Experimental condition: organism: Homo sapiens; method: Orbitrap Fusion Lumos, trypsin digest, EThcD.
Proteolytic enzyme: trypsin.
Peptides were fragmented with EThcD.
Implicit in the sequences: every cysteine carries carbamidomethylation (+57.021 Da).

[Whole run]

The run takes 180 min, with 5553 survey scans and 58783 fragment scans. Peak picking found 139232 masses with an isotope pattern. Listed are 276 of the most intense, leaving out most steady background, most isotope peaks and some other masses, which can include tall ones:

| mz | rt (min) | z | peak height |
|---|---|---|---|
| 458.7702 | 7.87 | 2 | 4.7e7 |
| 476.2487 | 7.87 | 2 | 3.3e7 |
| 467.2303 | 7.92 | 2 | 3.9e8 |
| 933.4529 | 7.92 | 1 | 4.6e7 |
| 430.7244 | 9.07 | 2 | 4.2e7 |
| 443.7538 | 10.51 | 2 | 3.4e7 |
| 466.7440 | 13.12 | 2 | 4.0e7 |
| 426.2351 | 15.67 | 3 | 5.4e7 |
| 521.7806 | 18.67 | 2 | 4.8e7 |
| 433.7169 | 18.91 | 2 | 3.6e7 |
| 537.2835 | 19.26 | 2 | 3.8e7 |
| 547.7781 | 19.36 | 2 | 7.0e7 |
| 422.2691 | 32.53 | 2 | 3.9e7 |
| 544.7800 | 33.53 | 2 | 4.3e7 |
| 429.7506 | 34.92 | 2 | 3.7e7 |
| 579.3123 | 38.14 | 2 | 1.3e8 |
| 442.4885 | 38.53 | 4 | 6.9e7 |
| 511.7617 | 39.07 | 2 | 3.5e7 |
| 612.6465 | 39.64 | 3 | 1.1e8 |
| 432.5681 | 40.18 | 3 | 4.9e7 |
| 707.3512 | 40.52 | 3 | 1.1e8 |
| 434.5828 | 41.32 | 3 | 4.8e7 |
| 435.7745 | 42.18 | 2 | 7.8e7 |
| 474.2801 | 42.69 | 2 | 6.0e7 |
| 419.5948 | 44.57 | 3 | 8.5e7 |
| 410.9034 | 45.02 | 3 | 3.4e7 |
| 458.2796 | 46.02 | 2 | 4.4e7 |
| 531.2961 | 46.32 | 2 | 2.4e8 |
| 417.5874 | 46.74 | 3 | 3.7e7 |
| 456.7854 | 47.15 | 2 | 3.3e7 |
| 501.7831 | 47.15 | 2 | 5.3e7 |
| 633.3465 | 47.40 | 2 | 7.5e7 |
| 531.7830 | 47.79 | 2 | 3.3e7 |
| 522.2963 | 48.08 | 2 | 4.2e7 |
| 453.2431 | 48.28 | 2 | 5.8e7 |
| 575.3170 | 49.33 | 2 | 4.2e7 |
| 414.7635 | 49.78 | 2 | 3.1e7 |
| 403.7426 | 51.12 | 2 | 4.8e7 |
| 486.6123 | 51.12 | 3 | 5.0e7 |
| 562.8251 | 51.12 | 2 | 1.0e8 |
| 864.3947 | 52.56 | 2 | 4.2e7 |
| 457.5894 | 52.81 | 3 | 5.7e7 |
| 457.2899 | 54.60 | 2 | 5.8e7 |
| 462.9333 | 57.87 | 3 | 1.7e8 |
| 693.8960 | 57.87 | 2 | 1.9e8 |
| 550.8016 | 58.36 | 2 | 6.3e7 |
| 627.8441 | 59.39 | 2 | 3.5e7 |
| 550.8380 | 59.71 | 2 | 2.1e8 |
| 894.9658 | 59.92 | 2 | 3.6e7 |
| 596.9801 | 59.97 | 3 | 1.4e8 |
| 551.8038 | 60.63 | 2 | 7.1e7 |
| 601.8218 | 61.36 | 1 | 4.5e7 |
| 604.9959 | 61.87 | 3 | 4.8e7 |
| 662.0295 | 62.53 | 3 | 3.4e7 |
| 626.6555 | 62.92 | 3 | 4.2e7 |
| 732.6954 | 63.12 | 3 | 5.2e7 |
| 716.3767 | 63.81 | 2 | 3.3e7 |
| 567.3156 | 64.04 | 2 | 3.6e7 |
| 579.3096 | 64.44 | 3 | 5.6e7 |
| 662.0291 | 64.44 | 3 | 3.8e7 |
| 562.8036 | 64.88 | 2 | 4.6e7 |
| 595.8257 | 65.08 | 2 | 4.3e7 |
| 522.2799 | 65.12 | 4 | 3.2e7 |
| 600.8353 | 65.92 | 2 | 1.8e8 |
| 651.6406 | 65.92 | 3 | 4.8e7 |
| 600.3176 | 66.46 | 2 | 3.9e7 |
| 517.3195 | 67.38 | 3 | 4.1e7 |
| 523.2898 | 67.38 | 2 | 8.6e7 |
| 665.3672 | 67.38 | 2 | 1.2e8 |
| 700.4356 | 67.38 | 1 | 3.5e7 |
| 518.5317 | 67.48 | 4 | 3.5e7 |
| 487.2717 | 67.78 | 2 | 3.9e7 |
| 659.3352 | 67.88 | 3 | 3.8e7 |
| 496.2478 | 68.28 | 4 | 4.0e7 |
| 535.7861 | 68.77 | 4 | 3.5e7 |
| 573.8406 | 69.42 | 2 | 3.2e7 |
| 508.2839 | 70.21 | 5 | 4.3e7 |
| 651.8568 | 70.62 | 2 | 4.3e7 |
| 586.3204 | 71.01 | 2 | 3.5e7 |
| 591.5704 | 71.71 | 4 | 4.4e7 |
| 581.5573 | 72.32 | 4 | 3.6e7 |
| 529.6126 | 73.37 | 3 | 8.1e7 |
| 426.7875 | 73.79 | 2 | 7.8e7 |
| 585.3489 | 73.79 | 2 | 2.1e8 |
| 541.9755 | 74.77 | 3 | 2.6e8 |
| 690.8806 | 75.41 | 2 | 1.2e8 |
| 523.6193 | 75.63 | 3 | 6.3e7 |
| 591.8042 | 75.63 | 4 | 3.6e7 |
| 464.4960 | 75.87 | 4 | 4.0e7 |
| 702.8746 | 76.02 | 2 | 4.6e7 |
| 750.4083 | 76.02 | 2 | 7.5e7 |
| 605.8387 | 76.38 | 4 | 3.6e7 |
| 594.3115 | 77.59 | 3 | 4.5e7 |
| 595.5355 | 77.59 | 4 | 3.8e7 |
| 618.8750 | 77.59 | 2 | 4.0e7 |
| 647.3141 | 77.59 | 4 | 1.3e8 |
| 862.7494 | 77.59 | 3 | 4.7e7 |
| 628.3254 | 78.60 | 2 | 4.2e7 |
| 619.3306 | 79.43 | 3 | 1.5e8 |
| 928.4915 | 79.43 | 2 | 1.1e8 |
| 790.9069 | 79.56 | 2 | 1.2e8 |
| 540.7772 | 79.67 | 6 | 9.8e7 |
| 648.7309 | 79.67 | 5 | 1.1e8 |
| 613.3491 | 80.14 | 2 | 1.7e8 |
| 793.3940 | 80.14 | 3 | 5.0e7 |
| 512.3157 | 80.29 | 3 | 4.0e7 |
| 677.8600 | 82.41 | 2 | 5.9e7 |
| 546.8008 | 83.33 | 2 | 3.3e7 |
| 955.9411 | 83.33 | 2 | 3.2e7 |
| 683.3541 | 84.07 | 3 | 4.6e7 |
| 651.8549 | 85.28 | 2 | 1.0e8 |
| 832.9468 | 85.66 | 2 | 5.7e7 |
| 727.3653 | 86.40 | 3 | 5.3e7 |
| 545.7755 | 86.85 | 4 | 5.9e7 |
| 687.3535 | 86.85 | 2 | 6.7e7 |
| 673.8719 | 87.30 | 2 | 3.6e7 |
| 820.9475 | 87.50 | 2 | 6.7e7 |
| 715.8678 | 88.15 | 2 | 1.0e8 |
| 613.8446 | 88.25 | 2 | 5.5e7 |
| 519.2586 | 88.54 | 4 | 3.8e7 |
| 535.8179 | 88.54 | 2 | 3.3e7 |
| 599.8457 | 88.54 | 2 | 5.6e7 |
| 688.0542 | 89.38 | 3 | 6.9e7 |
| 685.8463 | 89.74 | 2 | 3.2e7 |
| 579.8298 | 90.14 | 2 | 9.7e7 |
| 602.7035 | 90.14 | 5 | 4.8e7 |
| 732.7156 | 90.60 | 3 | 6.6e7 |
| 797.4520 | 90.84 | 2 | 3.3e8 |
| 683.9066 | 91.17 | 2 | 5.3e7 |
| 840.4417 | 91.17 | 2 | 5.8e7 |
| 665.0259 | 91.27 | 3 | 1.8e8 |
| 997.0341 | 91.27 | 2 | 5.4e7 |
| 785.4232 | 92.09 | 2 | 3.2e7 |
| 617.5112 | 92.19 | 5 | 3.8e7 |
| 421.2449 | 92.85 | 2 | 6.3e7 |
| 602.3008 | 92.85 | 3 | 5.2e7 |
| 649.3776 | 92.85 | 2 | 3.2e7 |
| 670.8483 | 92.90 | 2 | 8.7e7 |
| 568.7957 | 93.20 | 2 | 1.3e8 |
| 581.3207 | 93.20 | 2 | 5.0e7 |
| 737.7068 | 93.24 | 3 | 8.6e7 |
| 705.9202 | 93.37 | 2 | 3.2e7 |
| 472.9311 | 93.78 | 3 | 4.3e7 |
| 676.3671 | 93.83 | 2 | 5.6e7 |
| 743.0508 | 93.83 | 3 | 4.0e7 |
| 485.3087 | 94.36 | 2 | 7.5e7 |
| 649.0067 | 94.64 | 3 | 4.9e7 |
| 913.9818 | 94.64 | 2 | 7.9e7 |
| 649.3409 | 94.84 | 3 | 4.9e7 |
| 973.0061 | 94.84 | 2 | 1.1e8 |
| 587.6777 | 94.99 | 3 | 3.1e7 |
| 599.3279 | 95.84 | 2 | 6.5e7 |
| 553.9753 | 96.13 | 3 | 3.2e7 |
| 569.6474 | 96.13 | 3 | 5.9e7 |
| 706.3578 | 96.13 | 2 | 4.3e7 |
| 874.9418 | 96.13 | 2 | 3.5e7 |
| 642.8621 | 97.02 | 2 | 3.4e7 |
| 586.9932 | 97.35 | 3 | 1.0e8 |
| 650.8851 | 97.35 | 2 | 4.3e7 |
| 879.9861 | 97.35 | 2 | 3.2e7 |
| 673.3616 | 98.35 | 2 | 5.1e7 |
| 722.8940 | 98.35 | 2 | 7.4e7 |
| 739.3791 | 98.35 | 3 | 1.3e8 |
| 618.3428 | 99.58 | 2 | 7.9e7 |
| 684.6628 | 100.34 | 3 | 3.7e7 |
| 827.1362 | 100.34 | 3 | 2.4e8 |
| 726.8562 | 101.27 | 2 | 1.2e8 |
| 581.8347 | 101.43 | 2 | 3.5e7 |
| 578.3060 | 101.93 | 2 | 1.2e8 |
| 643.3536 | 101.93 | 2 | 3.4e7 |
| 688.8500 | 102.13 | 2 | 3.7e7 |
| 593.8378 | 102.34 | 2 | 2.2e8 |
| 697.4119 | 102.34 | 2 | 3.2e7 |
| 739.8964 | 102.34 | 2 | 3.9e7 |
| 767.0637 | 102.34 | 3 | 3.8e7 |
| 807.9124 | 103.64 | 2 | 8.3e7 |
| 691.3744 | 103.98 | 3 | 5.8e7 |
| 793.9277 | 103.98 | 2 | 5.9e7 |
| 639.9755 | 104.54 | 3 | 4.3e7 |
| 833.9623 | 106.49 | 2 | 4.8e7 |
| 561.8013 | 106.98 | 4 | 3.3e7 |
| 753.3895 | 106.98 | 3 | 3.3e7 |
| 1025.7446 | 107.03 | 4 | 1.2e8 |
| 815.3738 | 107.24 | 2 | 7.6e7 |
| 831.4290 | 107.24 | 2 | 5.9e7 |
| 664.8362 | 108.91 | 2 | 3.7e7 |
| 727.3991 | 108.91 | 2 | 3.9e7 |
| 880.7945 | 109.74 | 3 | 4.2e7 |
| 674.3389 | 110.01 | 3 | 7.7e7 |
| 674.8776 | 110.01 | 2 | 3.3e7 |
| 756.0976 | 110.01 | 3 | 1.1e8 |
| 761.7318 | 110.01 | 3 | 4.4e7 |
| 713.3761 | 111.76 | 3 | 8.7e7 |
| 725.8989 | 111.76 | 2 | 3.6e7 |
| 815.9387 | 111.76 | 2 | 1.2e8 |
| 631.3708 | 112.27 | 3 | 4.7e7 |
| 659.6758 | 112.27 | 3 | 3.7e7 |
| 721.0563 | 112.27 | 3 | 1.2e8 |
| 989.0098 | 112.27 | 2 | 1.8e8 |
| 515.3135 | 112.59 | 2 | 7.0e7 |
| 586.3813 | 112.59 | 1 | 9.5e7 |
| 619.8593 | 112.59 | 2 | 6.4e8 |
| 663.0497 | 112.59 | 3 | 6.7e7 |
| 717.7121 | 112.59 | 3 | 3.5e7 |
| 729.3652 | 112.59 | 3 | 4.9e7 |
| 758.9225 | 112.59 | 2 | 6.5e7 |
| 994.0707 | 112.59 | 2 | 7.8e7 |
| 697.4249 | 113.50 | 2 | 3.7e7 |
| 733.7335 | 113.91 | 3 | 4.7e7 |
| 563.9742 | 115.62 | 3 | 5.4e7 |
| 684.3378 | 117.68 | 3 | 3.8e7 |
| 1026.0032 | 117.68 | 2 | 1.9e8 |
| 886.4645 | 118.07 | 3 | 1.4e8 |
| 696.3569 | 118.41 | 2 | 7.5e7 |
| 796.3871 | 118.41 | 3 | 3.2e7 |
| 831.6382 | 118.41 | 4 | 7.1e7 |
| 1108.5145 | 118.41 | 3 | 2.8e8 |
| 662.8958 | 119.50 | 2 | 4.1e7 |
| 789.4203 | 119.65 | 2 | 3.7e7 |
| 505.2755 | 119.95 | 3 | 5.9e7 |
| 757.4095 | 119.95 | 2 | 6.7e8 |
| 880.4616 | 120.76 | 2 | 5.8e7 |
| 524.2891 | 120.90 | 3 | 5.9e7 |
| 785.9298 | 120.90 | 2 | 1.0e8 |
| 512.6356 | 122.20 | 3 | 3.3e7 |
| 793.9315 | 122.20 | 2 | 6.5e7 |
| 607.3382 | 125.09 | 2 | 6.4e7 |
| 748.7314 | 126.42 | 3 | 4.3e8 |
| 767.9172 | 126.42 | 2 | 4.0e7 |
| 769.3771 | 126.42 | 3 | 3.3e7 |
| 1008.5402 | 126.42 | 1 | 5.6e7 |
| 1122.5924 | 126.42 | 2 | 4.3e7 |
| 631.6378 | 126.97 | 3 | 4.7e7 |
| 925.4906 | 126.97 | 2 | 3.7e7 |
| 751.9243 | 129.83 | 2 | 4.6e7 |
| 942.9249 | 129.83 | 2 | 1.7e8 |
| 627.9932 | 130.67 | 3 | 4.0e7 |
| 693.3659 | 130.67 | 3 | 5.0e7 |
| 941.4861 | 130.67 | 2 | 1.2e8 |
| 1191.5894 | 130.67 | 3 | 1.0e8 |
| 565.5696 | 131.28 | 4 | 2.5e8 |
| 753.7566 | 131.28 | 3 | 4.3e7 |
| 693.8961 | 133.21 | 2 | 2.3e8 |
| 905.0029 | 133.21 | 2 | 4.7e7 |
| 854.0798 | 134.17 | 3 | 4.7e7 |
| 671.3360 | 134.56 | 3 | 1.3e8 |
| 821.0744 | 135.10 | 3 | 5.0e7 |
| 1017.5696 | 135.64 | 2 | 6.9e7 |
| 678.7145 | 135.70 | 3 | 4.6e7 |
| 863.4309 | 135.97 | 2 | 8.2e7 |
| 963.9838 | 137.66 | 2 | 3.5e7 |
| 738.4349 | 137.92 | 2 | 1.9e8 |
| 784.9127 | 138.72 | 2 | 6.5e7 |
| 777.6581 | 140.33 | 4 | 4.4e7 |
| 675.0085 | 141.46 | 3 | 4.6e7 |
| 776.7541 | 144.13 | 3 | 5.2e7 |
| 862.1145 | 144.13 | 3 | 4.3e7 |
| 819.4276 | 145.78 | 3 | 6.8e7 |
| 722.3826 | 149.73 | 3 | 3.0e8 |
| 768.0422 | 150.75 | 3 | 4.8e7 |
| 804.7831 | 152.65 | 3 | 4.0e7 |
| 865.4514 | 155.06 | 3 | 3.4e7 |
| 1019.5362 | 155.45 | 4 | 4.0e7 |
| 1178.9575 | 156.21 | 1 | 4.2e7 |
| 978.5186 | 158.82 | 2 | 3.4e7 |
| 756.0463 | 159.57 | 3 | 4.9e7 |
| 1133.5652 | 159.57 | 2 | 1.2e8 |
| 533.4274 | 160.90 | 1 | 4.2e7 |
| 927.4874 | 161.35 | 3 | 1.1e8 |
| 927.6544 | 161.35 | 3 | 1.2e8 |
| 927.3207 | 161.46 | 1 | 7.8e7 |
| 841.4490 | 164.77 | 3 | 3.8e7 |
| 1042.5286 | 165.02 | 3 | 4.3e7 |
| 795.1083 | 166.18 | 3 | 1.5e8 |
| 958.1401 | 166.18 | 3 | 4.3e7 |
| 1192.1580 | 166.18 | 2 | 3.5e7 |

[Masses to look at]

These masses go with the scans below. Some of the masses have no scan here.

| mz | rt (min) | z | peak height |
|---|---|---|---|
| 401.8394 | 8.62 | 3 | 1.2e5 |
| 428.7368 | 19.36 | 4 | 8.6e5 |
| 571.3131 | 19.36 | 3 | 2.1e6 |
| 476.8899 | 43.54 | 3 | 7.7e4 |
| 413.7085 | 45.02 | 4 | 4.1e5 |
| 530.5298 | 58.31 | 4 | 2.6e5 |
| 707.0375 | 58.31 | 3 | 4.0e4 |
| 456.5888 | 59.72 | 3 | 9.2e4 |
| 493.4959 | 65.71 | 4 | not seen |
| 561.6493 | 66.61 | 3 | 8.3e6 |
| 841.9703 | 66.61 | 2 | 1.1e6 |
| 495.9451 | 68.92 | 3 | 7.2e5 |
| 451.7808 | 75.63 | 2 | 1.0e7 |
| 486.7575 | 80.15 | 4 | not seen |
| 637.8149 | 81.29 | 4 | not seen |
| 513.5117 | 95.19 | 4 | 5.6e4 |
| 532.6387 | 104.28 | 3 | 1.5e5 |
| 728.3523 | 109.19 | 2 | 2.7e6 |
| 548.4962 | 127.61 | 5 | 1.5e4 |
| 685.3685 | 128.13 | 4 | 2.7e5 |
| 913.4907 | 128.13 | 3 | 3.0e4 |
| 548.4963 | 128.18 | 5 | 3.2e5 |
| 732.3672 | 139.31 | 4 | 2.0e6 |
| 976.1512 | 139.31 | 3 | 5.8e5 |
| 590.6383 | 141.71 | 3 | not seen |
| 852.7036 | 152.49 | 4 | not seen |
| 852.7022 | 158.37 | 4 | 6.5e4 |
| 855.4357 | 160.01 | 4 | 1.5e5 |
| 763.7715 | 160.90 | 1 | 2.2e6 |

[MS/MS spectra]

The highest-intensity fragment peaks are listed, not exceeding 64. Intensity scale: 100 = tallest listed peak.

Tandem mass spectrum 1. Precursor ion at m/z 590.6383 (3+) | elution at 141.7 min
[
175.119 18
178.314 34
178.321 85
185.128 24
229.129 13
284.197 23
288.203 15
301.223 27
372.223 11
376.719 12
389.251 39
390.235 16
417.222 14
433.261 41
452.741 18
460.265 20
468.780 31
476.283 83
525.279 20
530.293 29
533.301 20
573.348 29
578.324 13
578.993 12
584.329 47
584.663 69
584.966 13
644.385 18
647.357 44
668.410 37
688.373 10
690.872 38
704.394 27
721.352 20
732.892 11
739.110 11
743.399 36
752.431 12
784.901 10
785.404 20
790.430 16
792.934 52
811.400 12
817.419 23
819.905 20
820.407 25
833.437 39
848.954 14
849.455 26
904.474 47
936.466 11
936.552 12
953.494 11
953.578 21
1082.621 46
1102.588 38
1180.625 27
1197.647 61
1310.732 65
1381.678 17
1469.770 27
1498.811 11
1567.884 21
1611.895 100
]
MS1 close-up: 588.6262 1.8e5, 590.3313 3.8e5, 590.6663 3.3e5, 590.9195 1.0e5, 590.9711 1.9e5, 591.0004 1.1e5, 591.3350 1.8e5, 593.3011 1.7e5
Matches:
  TLASLATDYLYTHTSL (prob. 90%)
Peak labels: c4 (390.24), c6-H (573.35), p-NH3+++ (584.97), y6 (721.35), c14++ (784.90), c14++ 13C (785.40), c8 (790.43), b15++ (819.91), b15++ 13C (820.41), b9 (936.47), c9 (953.49), z12 (1381.68)
Likely also present: ALVGPVNTLAEDLSTLR, charge 3, m/z 590.33; its peaks: y1 (175.12), b2 (185.13), b3 (284.20), y2 (288.20), y3 (389.25), y4 (476.28), y6 (704.39), b8 (752.43), y7 (833.44), y8 (904.47), b10 (936.55), b12 (1180.63)

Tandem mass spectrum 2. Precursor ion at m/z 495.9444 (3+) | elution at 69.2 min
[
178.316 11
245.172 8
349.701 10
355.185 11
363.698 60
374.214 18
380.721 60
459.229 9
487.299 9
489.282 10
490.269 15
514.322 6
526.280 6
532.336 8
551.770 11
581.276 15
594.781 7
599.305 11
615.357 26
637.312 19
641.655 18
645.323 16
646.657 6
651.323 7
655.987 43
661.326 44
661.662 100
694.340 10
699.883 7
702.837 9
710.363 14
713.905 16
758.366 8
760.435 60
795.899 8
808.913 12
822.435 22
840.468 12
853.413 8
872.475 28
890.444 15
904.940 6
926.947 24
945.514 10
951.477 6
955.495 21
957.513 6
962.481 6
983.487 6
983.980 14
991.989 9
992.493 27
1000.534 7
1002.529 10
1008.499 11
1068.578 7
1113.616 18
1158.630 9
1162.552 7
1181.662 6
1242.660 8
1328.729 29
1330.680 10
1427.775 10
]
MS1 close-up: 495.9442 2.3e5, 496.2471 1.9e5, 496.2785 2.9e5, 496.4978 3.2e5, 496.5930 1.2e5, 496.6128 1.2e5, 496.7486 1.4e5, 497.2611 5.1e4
Matches:
  ARELAGQPDLLFR (prob. 99%)
Peak labels: c2 (245.17), b7-NH3++ (355.19), b7++ (363.70), c3 (374.21), y6++ (380.72), c4 (487.30), p-NH3+++ (490.27), b10++ (526.28), z4 (532.34), c6 (615.36), z12++ (699.88), y6 (760.44), c8 (840.47), z7 (872.48), y8 (945.51), c9 (955.50), z9 (1000.53), c10 (1068.58), z10 (1113.62), c11 (1181.66), z11 (1242.66), c12 (1328.73)

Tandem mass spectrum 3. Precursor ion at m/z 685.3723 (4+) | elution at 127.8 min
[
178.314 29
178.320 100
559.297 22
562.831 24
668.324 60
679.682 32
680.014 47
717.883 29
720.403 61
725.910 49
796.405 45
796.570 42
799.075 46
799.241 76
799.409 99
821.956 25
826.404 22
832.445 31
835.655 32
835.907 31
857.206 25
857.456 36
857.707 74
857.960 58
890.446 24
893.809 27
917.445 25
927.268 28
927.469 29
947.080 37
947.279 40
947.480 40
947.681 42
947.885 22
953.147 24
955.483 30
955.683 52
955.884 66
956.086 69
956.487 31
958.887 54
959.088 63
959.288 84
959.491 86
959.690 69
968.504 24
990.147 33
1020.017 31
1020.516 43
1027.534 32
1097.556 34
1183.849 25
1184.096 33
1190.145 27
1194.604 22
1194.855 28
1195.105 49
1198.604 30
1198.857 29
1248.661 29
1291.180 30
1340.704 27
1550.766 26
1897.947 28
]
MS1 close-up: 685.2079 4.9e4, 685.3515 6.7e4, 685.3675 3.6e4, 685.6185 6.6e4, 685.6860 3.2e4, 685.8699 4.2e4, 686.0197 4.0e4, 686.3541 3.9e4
Matches:
  LDDKVVHSADLIALDAVEEGGIFRR (prob. 60%)
Peak labels: z10++ (559.30), z15++ (821.96), z8 (947.48), c10 (1097.56), z22++ (1190.15), c24++ (1291.18)

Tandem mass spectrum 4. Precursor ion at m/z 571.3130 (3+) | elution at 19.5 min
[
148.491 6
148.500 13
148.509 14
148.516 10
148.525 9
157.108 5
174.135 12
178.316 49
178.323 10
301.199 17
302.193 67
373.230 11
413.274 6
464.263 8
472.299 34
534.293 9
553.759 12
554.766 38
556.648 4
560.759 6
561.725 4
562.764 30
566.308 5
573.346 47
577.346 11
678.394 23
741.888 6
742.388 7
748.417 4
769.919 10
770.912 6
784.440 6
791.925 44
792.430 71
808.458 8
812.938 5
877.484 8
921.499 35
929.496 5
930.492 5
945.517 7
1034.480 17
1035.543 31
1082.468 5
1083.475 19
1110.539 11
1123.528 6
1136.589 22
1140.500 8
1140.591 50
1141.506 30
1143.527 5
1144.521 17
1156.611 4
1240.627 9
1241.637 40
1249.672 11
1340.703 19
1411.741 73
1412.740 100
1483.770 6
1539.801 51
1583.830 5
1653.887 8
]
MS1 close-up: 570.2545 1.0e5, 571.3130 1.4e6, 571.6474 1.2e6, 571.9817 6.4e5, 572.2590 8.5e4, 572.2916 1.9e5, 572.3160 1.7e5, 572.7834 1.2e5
Matches:
  RQAVTNPHNTLYAVK (prob. 99%)
Peak labels: c1 (174.14), z3 (301.20), c2 (302.19), c3 (373.23), z4 (464.26), c4 (472.30), c5 (573.35), z5 (577.35), z6 (678.39), c13++ (742.39), c7 (784.44), c14++ (791.93), z7 (792.43), y7 (808.46), c8 (921.50), z8 (929.50), z8 13C (930.49), y8 (945.52), c9 (1035.54), c10 (1136.59), z10 (1140.59), y10 (1156.61), y11-NH3 (1240.63), z11 (1241.64), c11 (1249.67), z12 (1340.70), z13 (1411.74), c12 (1412.74), c13 (1483.77), z14 (1539.80)

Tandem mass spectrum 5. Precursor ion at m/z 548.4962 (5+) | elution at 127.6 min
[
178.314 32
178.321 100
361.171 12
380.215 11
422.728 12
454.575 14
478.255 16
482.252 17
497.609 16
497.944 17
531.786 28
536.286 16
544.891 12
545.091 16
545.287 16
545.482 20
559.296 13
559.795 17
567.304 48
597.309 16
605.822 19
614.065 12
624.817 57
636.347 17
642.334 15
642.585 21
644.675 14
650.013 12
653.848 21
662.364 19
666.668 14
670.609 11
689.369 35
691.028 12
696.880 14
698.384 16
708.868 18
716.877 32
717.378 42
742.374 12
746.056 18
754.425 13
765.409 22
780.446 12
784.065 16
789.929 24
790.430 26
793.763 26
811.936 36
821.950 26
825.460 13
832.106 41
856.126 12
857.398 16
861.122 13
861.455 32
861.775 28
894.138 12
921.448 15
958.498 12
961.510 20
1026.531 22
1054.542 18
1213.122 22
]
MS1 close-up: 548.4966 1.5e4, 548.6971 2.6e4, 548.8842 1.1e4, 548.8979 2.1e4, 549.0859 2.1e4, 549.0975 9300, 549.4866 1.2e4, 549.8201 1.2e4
Matches:
  LDDKVVHSADLIALDAVEEGGIFRR (prob. 99%)
Peak labels: c3 (361.17), y12+++ (454.58), y13+++ (478.26), y8++ (482.25), b14+++ (497.61), b14+++ 13C (497.94), y9++ (531.79), p-H2O^5 (544.89), p-NH3^5 (545.09), p-NH3^5 13C (545.29), p-NH3^5 13C2 (545.48), z10++ (559.30), z10++ 13C (559.80), y10++ (567.30), b11++ (597.31), c11++ (605.82), y11++ (624.82), y18+++ (644.68), b12++ (653.85), c12++ (662.36), b13++ (689.37), z13++ (708.87), y13++ (716.88), y13++ 13C (717.38), c14++ (754.43), z14++ (765.41), z22+++ (793.76), c15++ (811.94), z15++ (821.95), z23+++ (832.11), c24+++ (861.12), c24+++ 13C (861.46), z18++ (958.50), c18++ (961.51), y19-NH3++ (1026.53), c20++ (1054.54), c23++ (1213.12)

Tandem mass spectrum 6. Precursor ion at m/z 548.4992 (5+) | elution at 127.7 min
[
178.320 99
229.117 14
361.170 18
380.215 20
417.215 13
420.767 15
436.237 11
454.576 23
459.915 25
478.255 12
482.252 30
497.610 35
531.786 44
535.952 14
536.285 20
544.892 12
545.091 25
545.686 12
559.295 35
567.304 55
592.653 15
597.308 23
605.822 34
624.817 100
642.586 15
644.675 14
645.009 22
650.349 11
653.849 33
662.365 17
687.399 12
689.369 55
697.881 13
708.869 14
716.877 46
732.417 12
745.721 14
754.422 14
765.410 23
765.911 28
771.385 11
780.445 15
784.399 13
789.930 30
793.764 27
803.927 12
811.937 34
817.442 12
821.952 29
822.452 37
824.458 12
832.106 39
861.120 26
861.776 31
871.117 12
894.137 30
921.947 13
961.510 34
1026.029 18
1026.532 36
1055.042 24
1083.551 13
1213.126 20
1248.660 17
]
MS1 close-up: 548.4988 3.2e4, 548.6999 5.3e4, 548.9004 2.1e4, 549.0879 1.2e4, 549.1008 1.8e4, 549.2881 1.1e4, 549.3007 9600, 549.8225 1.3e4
Same precursor as scan 5 and at about the same time. Shared peaks include scan 5's y13+++, y18+++, z10++, z13++, z14++, z15++, z22+++ and z23+++.
Matches:
  LDDKVVHSADLIALDAVEEGGIFRR (prob. 90%)
Peak labels: b2 (229.12), c3 (361.17), b12+++ (436.24), y12+++ (454.58), b13+++ (459.92), y13+++ (478.26), y8++ (482.25), b14+++ (497.61), y9++ (531.79), b15+++ (535.95), b15+++ 13C (536.29), p-H2O^5 (544.89), p-NH3^5 (545.09), z10++ (559.30), y10++ (567.30), b17+++ (592.65), b11++ (597.31), c11++ (605.82), y11++ (624.82), y18+++ (644.68), y18+++ 13C (645.01), b12++ (653.85), c12++ (662.37), c6 (687.40), b13++ (689.37), c13++ (697.88), z13++ (708.87), y13++ (716.88), c14++ (754.42), z14++ (765.41), z14++ 13C (765.91), z22+++ (793.76), c15++ (811.94), z15++ (821.95), z15++ 13C (822.45), c7 (824.46), z23+++ (832.11), c24+++ (861.12), c18++ (961.51), c19++ (1026.03), y19-NH3++ (1026.53), c23++ (1213.13)

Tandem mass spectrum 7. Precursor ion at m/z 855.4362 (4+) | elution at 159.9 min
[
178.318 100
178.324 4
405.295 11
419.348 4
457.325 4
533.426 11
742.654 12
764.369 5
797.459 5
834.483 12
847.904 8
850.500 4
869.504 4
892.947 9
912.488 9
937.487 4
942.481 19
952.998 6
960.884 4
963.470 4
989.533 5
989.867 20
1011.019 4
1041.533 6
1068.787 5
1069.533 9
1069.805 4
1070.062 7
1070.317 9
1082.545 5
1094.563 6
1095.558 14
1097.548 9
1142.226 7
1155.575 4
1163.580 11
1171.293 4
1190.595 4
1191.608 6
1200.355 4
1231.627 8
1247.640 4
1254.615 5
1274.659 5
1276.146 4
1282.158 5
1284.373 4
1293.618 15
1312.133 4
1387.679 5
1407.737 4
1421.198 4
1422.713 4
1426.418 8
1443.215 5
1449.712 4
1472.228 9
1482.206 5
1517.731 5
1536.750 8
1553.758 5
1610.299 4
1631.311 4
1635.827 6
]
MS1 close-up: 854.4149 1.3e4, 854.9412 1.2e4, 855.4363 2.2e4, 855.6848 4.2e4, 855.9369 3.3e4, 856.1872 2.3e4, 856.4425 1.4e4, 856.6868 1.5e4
Matches:
  IRIGNPEDENTNFGPLVSFAHMESVLGYIAK (prob. 90%)
Peak labels: c4 (457.33), c7 (797.46), z8 (834.48), y8 (850.50), c16++ (892.95), c8 (912.49), c17++ (942.48), c9 (1041.53), z20++ (1082.55), z10 (1094.56), c10 (1155.58), c21++ (1163.58), z11 (1231.63), y11 (1247.64), z23++ (1254.62), c23++ (1293.62), z24++ (1312.13), c26++ (1443.22), z27++ (1482.21), c13 (1517.73), z14 (1536.75), z15 (1635.83)

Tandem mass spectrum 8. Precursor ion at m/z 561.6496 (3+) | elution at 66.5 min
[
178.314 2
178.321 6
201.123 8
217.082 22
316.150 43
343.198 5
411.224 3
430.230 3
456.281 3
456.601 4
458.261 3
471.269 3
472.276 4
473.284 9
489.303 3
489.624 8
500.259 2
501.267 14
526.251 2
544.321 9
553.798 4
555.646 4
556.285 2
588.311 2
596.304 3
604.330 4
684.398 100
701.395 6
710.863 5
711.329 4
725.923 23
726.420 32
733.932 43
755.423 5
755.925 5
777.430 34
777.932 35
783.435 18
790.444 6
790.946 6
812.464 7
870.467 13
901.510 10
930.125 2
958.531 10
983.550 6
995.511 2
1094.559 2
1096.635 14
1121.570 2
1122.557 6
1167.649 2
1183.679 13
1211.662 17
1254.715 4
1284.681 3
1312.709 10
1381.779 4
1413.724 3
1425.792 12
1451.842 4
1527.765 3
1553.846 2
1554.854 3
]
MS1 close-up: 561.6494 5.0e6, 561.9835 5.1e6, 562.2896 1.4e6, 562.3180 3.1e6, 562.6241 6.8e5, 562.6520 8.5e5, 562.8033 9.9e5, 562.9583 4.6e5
Matches:
  SEVPAKPGSLLDTIQK (prob. 99%)
Peak labels: SL internal (201.12), b2 (217.08), b3 (316.15), TIQ internal (343.20), c4 (430.23), y13+++ (456.60), y4-NH3 (472.28), z4 (473.28), y4 (489.30), y14+++ (489.62), c5-H (500.26), c5 (501.27), p-H2O+++ (555.65), z5 (588.31), y5 (604.33), y13++ (684.40), z6 (701.40), z14++ (725.92), c7 (726.42), y14++ (733.93), c15++ (777.43), c15++ 13C (777.93), c8 (783.44), z15++ (790.44), z15++ 13C (790.95), c9 (870.47), z8 (901.51), z9 (958.53), c10 (983.55), c11 (1096.64), z11 (1183.68), c12 (1211.66), z12 (1254.72), c13 (1312.71), c14 (1425.79), z14+H (1451.84), c15 (1553.85), c15 13C (1554.85)

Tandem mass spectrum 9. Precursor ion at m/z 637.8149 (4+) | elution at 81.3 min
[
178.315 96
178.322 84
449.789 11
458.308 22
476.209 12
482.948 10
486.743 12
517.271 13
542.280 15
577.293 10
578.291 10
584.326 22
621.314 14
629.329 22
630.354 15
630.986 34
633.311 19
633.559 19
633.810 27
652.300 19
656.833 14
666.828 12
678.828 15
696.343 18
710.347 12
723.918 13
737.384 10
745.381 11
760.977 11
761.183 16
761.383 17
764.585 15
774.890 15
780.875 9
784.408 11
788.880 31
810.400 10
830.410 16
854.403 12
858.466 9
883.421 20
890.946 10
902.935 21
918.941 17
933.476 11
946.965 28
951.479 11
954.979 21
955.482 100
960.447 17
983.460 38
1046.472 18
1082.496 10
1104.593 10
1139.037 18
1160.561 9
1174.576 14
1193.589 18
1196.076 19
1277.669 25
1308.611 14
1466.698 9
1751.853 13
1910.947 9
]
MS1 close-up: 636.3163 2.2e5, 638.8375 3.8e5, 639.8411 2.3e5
Matches:
  QKIADGDLMGFDASAVEAEKPEAR (prob. 99%)
Peak labels: c4 (458.31), b9++ (486.74), z10++ (542.28), z5 (584.33), z12++ (621.31), y12++ (629.33), c6 (630.35), p-H2O++++ (633.31), p-NH3++++ (633.56), p-NH3++++ 13C (633.81), z13++ (678.83), b7-H2O (710.35), c7 (745.38), z15++ (780.88), z7 (784.41), y15++ (788.88), y16++ (854.40), c8 (858.47), c17++ (883.42), z17++ (902.94), c18++ (918.94), z18++ (960.45), c19++ (983.46), z20++ (1046.47), c22++ (1160.56), c11 (1193.59), c23++ (1196.08), c12 (1308.61), c14 (1466.70)

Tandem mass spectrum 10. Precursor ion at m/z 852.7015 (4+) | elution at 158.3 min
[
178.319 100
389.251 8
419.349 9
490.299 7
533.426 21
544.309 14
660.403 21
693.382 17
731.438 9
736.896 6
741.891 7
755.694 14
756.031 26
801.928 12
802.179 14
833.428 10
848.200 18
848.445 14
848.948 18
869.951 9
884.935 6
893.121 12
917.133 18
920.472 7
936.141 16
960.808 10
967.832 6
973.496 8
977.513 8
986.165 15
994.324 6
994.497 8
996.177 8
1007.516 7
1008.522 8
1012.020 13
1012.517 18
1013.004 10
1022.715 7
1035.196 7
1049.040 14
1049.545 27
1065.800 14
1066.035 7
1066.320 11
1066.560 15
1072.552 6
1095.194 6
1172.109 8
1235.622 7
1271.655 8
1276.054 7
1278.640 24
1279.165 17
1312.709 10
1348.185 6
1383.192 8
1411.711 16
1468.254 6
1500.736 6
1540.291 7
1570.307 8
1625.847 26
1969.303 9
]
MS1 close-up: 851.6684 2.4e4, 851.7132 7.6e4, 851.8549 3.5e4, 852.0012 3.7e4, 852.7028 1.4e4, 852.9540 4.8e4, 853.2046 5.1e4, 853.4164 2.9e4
Matches:
  EIM[Oxidation]QHIAPLGPVYQAGTLSGNPLAMAAGLTTLR (prob. 90%)
Peak labels: y3 (389.25), y4 (490.30), y6 (660.40), y14++ (693.38), y7 (731.44), y15++ (736.90), c13++ (741.89), p-H2O++++ (848.20), p-NH3++++ (848.45), c16++ (869.95), c17++ (920.47), b19++ (1012.02), b19++ 13C (1012.52), c20++ (1049.04), b9 (1049.55), c9 (1066.56), z24++ (1172.11), z13 (1312.71), c27++ (1383.19), c28++ (1411.71), c29++ (1468.25), c32++ (1625.85)

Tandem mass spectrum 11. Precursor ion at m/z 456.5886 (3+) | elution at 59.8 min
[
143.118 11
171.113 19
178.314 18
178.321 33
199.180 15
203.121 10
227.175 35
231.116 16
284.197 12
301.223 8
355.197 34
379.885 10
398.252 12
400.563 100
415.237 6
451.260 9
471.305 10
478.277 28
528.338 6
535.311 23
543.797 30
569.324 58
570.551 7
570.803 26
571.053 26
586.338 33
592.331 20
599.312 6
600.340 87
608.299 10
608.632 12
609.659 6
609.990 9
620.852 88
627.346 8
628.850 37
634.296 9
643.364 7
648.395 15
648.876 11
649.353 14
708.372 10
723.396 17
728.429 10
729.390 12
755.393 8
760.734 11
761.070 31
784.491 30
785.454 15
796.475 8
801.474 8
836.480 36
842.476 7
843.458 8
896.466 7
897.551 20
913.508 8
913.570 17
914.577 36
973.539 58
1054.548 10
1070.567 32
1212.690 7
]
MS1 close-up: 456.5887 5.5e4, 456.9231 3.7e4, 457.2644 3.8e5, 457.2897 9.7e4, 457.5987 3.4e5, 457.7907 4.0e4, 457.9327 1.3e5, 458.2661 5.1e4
Matches:
  [Gln->pyro-Glu]-QGLDILGPCKRK (prob. 25%)
Peak labels: y10+++ (400.56), z8++ (478.28), y9++ (543.80), z10++ (592.33), y10++ (600.34), y11++ (628.85), z6 (729.39), z7 (842.48), z9 (1070.57)

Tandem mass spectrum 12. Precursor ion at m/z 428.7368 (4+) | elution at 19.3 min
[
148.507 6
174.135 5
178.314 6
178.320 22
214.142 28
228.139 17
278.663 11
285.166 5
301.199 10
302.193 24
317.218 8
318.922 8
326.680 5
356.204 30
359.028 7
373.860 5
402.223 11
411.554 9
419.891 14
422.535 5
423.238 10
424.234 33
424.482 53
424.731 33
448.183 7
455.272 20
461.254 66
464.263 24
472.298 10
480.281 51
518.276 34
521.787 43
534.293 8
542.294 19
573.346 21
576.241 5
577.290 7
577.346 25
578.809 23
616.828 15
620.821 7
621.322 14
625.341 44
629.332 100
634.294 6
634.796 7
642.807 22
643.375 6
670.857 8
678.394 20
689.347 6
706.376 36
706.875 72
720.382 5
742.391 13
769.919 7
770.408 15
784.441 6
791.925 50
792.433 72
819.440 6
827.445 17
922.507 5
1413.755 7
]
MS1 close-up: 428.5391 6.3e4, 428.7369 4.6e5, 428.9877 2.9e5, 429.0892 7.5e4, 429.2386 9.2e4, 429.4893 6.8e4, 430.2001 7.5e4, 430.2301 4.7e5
Same neutral mass as scan 4, at another charge and at about the same time. The peaks in common include that scan's c7, c13++, c14++, z3, z4, z5, z6 and z7.
Matches:
  RQAVTNPHNTLYAVK (prob. 99%)
Peak labels: c1 (174.14), b4++ (228.14), b5++ (278.66), b2 (285.17), z3 (301.20), c2 (302.19), y3 (317.22), b6-H2O++ (326.68), b3 (356.20), b10+++ (373.86), b11+++ (411.55), y11+++ (419.89), p-H2O++++ (424.23), p-NH3++++ (424.48), p-NH3++++ 13C (424.73), b4 (455.27), c8++ (461.25), z4 (464.26), c4 (472.30), y4 (480.28), c9++ (518.28), y9++ (521.79), c5 (573.35), z5 (577.35), y10++ (578.81), b11++ (616.83), y11-NH3++ (620.82), z11++ (621.32), c11++ (625.34), y11++ (629.33), z12++ (670.86), z6 (678.39), b12-H2O++ (689.35), z13++ (706.38), c12++ (706.88), c13++ (742.39), z14++ (770.41), c7 (784.44), c14++ (791.93), z7 (792.43)

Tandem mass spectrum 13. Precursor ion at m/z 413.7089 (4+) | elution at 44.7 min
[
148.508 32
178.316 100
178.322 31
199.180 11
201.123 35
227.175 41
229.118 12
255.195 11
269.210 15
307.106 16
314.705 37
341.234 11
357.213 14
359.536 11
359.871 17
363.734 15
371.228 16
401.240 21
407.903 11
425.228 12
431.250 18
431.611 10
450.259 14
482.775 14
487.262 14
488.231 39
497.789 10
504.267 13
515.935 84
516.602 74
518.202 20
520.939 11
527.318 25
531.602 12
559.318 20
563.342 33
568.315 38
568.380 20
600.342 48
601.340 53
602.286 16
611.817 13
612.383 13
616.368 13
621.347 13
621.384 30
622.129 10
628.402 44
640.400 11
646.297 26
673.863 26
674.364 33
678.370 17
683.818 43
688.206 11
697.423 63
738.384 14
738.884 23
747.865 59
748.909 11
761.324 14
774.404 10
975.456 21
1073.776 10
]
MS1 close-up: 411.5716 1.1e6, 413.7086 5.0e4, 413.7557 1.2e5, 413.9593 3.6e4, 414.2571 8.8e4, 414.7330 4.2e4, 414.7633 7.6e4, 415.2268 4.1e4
Matches:
  CENPKDLTDLYKR (prob. 99%)
Peak labels: c2 (307.11), KDL internal (357.21), z3 (450.26), c8++ (488.23), z8++ (504.27), c4 (518.20), z4 (563.34), z9++ (568.32), c10++ (602.29), c5 (646.30), z11++ (673.86), z11++ 13C (674.36), z5 (678.37), c11++ (683.82), z12++ (738.38), z12++ 13C (738.88), c12++ (747.87), c6 (761.32), c8 (975.46)

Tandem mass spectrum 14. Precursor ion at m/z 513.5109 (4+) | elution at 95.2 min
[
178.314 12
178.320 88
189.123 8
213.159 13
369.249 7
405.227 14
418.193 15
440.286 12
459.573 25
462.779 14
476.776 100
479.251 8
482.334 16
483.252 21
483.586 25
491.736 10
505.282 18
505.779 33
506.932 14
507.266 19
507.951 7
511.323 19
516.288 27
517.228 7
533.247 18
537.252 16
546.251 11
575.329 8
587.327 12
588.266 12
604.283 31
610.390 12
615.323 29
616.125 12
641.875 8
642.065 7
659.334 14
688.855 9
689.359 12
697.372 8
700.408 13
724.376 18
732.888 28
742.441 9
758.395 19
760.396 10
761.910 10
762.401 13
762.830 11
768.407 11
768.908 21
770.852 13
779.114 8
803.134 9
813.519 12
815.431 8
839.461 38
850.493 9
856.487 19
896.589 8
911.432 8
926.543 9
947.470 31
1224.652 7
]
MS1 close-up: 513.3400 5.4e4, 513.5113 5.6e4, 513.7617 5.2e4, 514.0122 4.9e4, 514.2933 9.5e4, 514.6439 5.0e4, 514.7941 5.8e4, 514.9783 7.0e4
Matches:
  SHTHGLQLLQNFAAWDGR (prob. 90%)
Peak labels: b12+++ (459.57), b13+++ (483.25), b13+++ 13C (483.59), b14+++ (506.93), b14+++ 13C (507.27), z4 (517.23), y4 (533.25), c5 (537.25), z5 (588.27), y5 (604.28), b11++ (615.32), b12++ (688.86), b12++ 13C (689.36), c12++ (697.37), b13++ (724.38), c13++ (732.89), z13++ (758.40), c14++ (768.41), c17++ (947.47)

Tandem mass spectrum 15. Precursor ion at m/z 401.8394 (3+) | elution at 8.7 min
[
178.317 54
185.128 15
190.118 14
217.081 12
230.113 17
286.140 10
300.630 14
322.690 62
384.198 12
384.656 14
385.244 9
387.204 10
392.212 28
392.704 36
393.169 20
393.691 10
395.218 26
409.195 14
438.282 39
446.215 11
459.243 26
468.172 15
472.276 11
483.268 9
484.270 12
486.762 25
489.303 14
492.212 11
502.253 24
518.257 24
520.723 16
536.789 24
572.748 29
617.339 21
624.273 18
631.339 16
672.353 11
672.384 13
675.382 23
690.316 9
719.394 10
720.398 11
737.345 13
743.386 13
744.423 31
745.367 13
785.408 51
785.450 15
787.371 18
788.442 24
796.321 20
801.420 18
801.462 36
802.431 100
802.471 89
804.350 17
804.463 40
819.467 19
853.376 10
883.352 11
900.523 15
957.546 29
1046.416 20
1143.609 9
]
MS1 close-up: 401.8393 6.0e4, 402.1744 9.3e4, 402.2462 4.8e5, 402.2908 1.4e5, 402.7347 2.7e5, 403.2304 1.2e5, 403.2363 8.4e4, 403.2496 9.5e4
Matches:
  YGDDRDGSYR (prob. 90%)
Peak labels: z3 (409.20), c4 (468.17), y8++ (492.21), y9++ (520.72), c5 (624.27), z6 (737.35), c7 (796.32), z7+H (853.38), c8 (883.35), c9 (1046.42)

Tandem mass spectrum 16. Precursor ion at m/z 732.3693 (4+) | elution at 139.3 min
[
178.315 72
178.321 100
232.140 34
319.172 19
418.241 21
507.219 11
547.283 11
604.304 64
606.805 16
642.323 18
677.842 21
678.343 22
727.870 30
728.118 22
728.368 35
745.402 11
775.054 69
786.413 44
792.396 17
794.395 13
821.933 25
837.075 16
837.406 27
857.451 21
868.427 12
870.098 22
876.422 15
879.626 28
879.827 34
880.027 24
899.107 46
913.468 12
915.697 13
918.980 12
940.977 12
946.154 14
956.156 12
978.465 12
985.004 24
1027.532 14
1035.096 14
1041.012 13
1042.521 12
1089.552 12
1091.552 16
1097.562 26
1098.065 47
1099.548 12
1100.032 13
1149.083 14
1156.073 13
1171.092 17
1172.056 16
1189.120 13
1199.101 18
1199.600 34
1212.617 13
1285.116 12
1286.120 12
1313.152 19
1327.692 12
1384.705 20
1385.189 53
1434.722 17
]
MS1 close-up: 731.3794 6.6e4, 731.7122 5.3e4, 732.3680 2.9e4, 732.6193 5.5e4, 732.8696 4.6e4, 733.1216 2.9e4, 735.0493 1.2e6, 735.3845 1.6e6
Matches:
  EIVNKIEESLSHCLAIDEIEGEVSGR (prob. 99%)
Peak labels: y2 (232.14), y3 (319.17), y4 (418.24), y5 (547.28), y6 (604.30), p-H2O++++ (727.87), p-H2O++++ 13C (728.12), p-H2O++++ 13C2 (728.37), b20+++ (775.05), b22+++ (837.08), b22+++ 13C (837.41), b23+++ (870.10), b24+++ (899.11), b16++ (918.98), z18++ (978.47), c17++ (985.00), b18++ (1041.01), b19++ (1097.56), b19++ 13C (1098.07), y21++ (1172.06), c21++ (1199.10), c21++ 13C (1199.60), z23++ (1285.12), c23++ (1313.15), c25++ (1385.19)

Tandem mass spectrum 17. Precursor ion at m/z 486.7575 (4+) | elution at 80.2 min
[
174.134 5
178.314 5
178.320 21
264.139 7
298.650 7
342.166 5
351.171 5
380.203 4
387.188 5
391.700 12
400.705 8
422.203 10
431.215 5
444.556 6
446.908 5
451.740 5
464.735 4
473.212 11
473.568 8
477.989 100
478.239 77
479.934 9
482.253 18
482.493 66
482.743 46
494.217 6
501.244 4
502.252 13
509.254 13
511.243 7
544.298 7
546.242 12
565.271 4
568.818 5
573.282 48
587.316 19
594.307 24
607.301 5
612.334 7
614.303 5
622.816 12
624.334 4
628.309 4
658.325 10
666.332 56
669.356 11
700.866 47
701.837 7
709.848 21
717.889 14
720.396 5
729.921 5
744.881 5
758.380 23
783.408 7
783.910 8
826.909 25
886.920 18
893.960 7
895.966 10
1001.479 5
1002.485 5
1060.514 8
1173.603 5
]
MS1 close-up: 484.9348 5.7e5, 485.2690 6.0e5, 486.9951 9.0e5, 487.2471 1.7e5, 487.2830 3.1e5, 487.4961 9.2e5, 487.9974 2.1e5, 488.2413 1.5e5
Matches:
  HQPMINSGQLNLHLWR (prob. 80%)
Peak labels: c3 (380.20), p-H2O++++ (482.25), b4 (494.22), c4 (511.24), y9++ (568.82), b5 (607.30), y10++ (612.33), b12-H2O++ (658.33), y11++ (669.36), z12++ (717.89), z13++ (783.41), z13++ 13C (783.91), c15++ (893.96), z15++ (895.97)

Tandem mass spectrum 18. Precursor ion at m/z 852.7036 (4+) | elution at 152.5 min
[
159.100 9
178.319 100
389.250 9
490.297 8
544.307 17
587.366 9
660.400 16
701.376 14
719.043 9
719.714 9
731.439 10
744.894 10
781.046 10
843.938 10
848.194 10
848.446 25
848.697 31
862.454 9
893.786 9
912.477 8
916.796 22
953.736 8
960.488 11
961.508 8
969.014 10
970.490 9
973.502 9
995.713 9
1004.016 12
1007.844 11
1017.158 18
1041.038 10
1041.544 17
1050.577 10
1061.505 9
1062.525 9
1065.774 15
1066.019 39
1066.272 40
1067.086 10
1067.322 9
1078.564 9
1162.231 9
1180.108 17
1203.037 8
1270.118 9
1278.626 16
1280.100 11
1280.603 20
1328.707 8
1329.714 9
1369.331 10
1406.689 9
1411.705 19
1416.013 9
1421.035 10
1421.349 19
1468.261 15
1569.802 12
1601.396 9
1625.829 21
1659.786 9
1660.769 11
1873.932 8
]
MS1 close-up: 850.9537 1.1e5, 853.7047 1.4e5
The same precursor as scan 10, but 6 min earlier. A modification may sit on another residue here, which would move the fragments between the two sites. Recurring here: scan 10's c28++, c29++, c32++, y3, y4, y6 and y7.
Matches:
  EIMQHIAPLGPVYQAGTLSGNPLAM[Oxidation]AAGLTTLR (prob. 90%)
Peak labels: z1 (159.10), y3 (389.25), y4 (490.30), z5 (587.37), y6 (660.40), y14++ (701.38), y7 (731.44), y15++ (744.89), z17++ (843.94), p-H2O++++ (848.19), p-NH3++++ (848.45), p-NH3++++ 13C (848.70), c17++ (912.48), b18++ (960.49), c18++ (969.01), b19++ (1004.02), c20++ (1041.04), c20++ 13C (1041.54), c9 (1050.58), z24++ (1180.11), z13 (1328.71), z13+H (1329.71), c28++ (1411.71), c29++ (1468.26), c32++ (1625.83)

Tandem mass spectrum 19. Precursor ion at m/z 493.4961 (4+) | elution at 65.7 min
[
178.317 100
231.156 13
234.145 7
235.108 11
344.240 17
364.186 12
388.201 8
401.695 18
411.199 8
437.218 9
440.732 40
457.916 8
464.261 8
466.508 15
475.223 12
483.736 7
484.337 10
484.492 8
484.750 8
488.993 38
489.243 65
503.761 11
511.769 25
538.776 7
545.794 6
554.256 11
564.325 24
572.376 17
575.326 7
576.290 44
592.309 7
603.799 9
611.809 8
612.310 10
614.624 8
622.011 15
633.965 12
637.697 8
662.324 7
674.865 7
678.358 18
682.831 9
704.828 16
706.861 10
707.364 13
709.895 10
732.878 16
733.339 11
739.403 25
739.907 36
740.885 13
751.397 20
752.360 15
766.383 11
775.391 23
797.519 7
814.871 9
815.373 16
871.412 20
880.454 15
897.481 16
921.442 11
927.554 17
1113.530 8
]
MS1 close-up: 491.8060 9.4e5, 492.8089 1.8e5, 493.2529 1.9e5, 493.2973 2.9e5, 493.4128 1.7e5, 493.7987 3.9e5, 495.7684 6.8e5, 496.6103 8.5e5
Matches:
  GRLYGDSAEFLSVHEYK (prob. 99%)
Peak labels: c2 (231.16), c3 (344.24), b8-H2O++ (401.70), y11+++ (437.22), b9++ (475.22), c9++ (483.74), p-H2O++++ (488.99), p-NH3++++ (489.24), z8++ (503.76), y8++ (511.77), c5 (564.33), y9++ (576.29), z10++ (603.80), y10++ (611.81), y10++ 13C (612.31), b6 (662.32), z12++ (704.83), c13++ (706.86), c13++ 13C (707.36), z13++ (733.34), c7 (766.38), c14++ (775.39), z14++ (814.87), z14++ 13C (815.37), z15++ (871.41), c16++ (921.44), c10 (1113.53)

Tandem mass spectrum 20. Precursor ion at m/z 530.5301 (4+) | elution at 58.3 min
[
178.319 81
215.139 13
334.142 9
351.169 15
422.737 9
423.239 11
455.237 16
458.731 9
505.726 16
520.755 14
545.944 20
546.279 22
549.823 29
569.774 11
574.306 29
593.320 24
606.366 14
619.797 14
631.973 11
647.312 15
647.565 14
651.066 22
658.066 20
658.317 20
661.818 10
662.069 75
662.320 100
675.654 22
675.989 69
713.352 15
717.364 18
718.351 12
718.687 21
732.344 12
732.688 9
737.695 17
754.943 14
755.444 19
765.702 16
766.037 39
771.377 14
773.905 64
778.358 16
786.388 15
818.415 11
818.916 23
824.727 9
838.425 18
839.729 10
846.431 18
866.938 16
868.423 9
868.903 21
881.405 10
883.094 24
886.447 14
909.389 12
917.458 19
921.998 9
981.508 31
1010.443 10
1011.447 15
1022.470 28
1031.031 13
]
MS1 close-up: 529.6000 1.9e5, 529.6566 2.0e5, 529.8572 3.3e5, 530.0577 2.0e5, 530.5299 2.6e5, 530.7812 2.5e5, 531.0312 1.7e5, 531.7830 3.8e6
Matches:
  FDQNCGIGIKPVSLEGTKR (prob. 90%)
Peak labels: z10++ (549.82), z5 (574.31), z11++ (606.37), c13++ (717.36), c14++ (773.91), c15++ (838.43), c16++ (866.94), c8 (909.39), c17++ (917.46), c18++ (981.51), c9 (1022.47)

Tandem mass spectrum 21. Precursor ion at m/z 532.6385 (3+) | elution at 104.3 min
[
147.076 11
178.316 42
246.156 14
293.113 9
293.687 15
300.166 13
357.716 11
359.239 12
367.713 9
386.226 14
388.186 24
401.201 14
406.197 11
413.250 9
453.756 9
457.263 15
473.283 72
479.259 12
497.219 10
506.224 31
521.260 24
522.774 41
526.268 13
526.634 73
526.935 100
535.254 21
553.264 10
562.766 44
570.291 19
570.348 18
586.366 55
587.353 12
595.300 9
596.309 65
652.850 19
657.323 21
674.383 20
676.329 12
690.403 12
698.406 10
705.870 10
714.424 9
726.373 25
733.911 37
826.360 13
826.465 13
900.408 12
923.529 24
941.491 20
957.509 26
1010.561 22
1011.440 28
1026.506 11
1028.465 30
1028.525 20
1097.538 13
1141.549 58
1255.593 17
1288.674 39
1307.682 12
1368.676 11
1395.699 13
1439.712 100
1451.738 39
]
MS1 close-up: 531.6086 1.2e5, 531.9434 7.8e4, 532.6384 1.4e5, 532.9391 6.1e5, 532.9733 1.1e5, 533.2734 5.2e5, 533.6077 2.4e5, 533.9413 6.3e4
Matches:
  LHLDALAATSLETLK (prob. 90%)
Peak labels: b7++ (367.71), b9++ (453.76), b4 (479.26), p-H2O+++ (526.63), z5 (587.35), z6 (674.38), y6 (690.40), c14++ (733.91), c9 (923.53), c10 (1010.56)
Likely also present: EYIFSDAGQLNLAR, charge 3, m/z 532.94; its peaks: y2 (246.16), b2 (293.11), y3 (359.24), b3 (406.20), y4 (473.28), b4 (553.26), y5 (586.37), y6 (714.42), b7 (826.36), y9 (957.51), b9 (1011.44)

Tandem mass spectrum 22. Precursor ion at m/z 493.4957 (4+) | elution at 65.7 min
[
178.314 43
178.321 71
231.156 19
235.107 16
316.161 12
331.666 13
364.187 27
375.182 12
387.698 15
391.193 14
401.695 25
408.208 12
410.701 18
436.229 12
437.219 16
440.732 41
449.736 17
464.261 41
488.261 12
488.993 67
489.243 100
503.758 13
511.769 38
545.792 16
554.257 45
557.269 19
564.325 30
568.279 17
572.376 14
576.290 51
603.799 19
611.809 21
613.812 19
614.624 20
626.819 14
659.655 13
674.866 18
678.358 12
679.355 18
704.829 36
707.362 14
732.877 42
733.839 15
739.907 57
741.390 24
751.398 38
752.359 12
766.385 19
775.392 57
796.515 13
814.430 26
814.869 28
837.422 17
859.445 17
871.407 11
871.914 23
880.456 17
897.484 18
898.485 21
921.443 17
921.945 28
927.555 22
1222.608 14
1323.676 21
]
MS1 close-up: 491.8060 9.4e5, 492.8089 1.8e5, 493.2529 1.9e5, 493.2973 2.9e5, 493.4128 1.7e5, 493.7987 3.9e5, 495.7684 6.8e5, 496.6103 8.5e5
The same precursor as scan 19 and at about the same time. The peaks in common include that scan's y9++, y10++, y11+++, z8++, z10++, z12++, z14++ and z15++.
Matches:
  GRLYGDSAEFLSVHEYK (prob. 99%)
Peak labels: c2 (231.16), b6++ (331.67), b7++ (375.18), b8-H2O++ (401.70), y10+++ (408.21), b8++ (410.70), y11+++ (437.22), p-H2O++++ (488.99), p-NH3++++ (489.24), z8++ (503.76), y8++ (511.77), c10++ (557.27), c5 (564.33), z9++ (568.28), y9++ (576.29), z10++ (603.80), y10++ (611.81), c11++ (613.81), c6 (679.36), z12++ (704.83), c7 (766.39), c14++ (775.39), z14++ (814.87), c8 (837.42), z7 (859.45), z15++ (871.41), z15++ 13C (871.91), c16++ (921.44), c16++ 13C (921.95), y10 (1222.61)

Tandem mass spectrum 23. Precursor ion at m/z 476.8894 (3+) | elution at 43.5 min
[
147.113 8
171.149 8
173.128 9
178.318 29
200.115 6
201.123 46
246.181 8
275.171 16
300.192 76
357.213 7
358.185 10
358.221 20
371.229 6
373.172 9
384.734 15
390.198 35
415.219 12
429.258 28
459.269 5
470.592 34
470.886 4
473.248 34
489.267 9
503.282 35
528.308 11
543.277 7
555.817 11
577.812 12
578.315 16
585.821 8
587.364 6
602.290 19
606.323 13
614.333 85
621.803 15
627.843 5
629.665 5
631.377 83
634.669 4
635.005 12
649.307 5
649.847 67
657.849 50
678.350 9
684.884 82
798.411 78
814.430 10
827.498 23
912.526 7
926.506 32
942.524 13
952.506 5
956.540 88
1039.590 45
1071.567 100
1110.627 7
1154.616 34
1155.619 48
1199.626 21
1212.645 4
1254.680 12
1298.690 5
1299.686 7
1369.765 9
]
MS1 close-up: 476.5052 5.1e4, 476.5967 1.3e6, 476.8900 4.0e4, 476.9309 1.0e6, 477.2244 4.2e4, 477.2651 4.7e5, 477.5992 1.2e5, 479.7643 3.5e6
Matches:
  DASINDHIEQMR (prob. 60%)
Peak labels: p-H2O+++ (470.89), y10++ (621.80), z11++ (649.31)
Likely also present: LSGDLKVPEDQVK, charge 3, m/z 476.60; its peaks: y1 (147.11), b2 (201.12), y2 (246.18), b4 (373.17), y4 (489.27), y7 (814.43), y8 (942.52)

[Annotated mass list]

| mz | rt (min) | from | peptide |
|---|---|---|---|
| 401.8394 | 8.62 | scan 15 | YGDDRDGSYR |
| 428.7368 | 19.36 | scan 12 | RQAVTNPHNTLYAVK |
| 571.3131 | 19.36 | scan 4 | RQAVTNPHNTLYAVK |
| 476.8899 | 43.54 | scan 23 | DASINDHIEQMR (uncertain) |
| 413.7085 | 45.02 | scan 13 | CENPKDLTDLYKR |
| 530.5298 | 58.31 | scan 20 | FDQNCGIGIKPVSLEGTKR |
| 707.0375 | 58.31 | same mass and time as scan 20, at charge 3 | FDQNCGIGIKPVSLEGTKR |
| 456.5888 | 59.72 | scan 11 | [Gln->pyro-Glu]-QGLDILGPCKRK (only a guess) |
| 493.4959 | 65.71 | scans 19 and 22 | GRLYGDSAEFLSVHEYK |
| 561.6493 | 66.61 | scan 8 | SEVPAKPGSLLDTIQK |
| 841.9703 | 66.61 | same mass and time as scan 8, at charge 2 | SEVPAKPGSLLDTIQK |
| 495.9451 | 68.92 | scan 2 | ARELAGQPDLLFR |
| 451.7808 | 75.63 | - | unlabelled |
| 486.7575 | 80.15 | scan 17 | HQPMINSGQLNLHLWR (uncertain) |
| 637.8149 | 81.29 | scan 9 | QKIADGDLMGFDASAVEAEKPEAR |
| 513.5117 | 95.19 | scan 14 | SHTHGLQLLQNFAAWDGR |
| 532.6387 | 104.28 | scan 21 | LHLDALAATSLETLK |
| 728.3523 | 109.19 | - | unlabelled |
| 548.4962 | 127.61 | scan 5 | LDDKVVHSADLIALDAVEEGGIFRR |
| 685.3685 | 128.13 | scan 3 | LDDKVVHSADLIALDAVEEGGIFRR (uncertain) |
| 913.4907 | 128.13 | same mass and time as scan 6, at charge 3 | LDDKVVHSADLIALDAVEEGGIFRR |
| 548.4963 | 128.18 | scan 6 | LDDKVVHSADLIALDAVEEGGIFRR |
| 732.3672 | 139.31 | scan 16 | EIVNKIEESLSHCLAIDEIEGEVSGR |
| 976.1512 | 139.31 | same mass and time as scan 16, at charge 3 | EIVNKIEESLSHCLAIDEIEGEVSGR |
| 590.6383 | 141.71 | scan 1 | TLASLATDYLYTHTSL |
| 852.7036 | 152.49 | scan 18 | EIMQHIAPLGPVYQAGTLSGNPLAM[Oxidation]AAGLTTLR |
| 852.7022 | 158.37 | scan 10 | EIM[Oxidation]QHIAPLGPVYQAGTLSGNPLAMAAGLTTLR |
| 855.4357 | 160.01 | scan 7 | IRIGNPEDENTNFGPLVSFAHMESVLGYIAK |
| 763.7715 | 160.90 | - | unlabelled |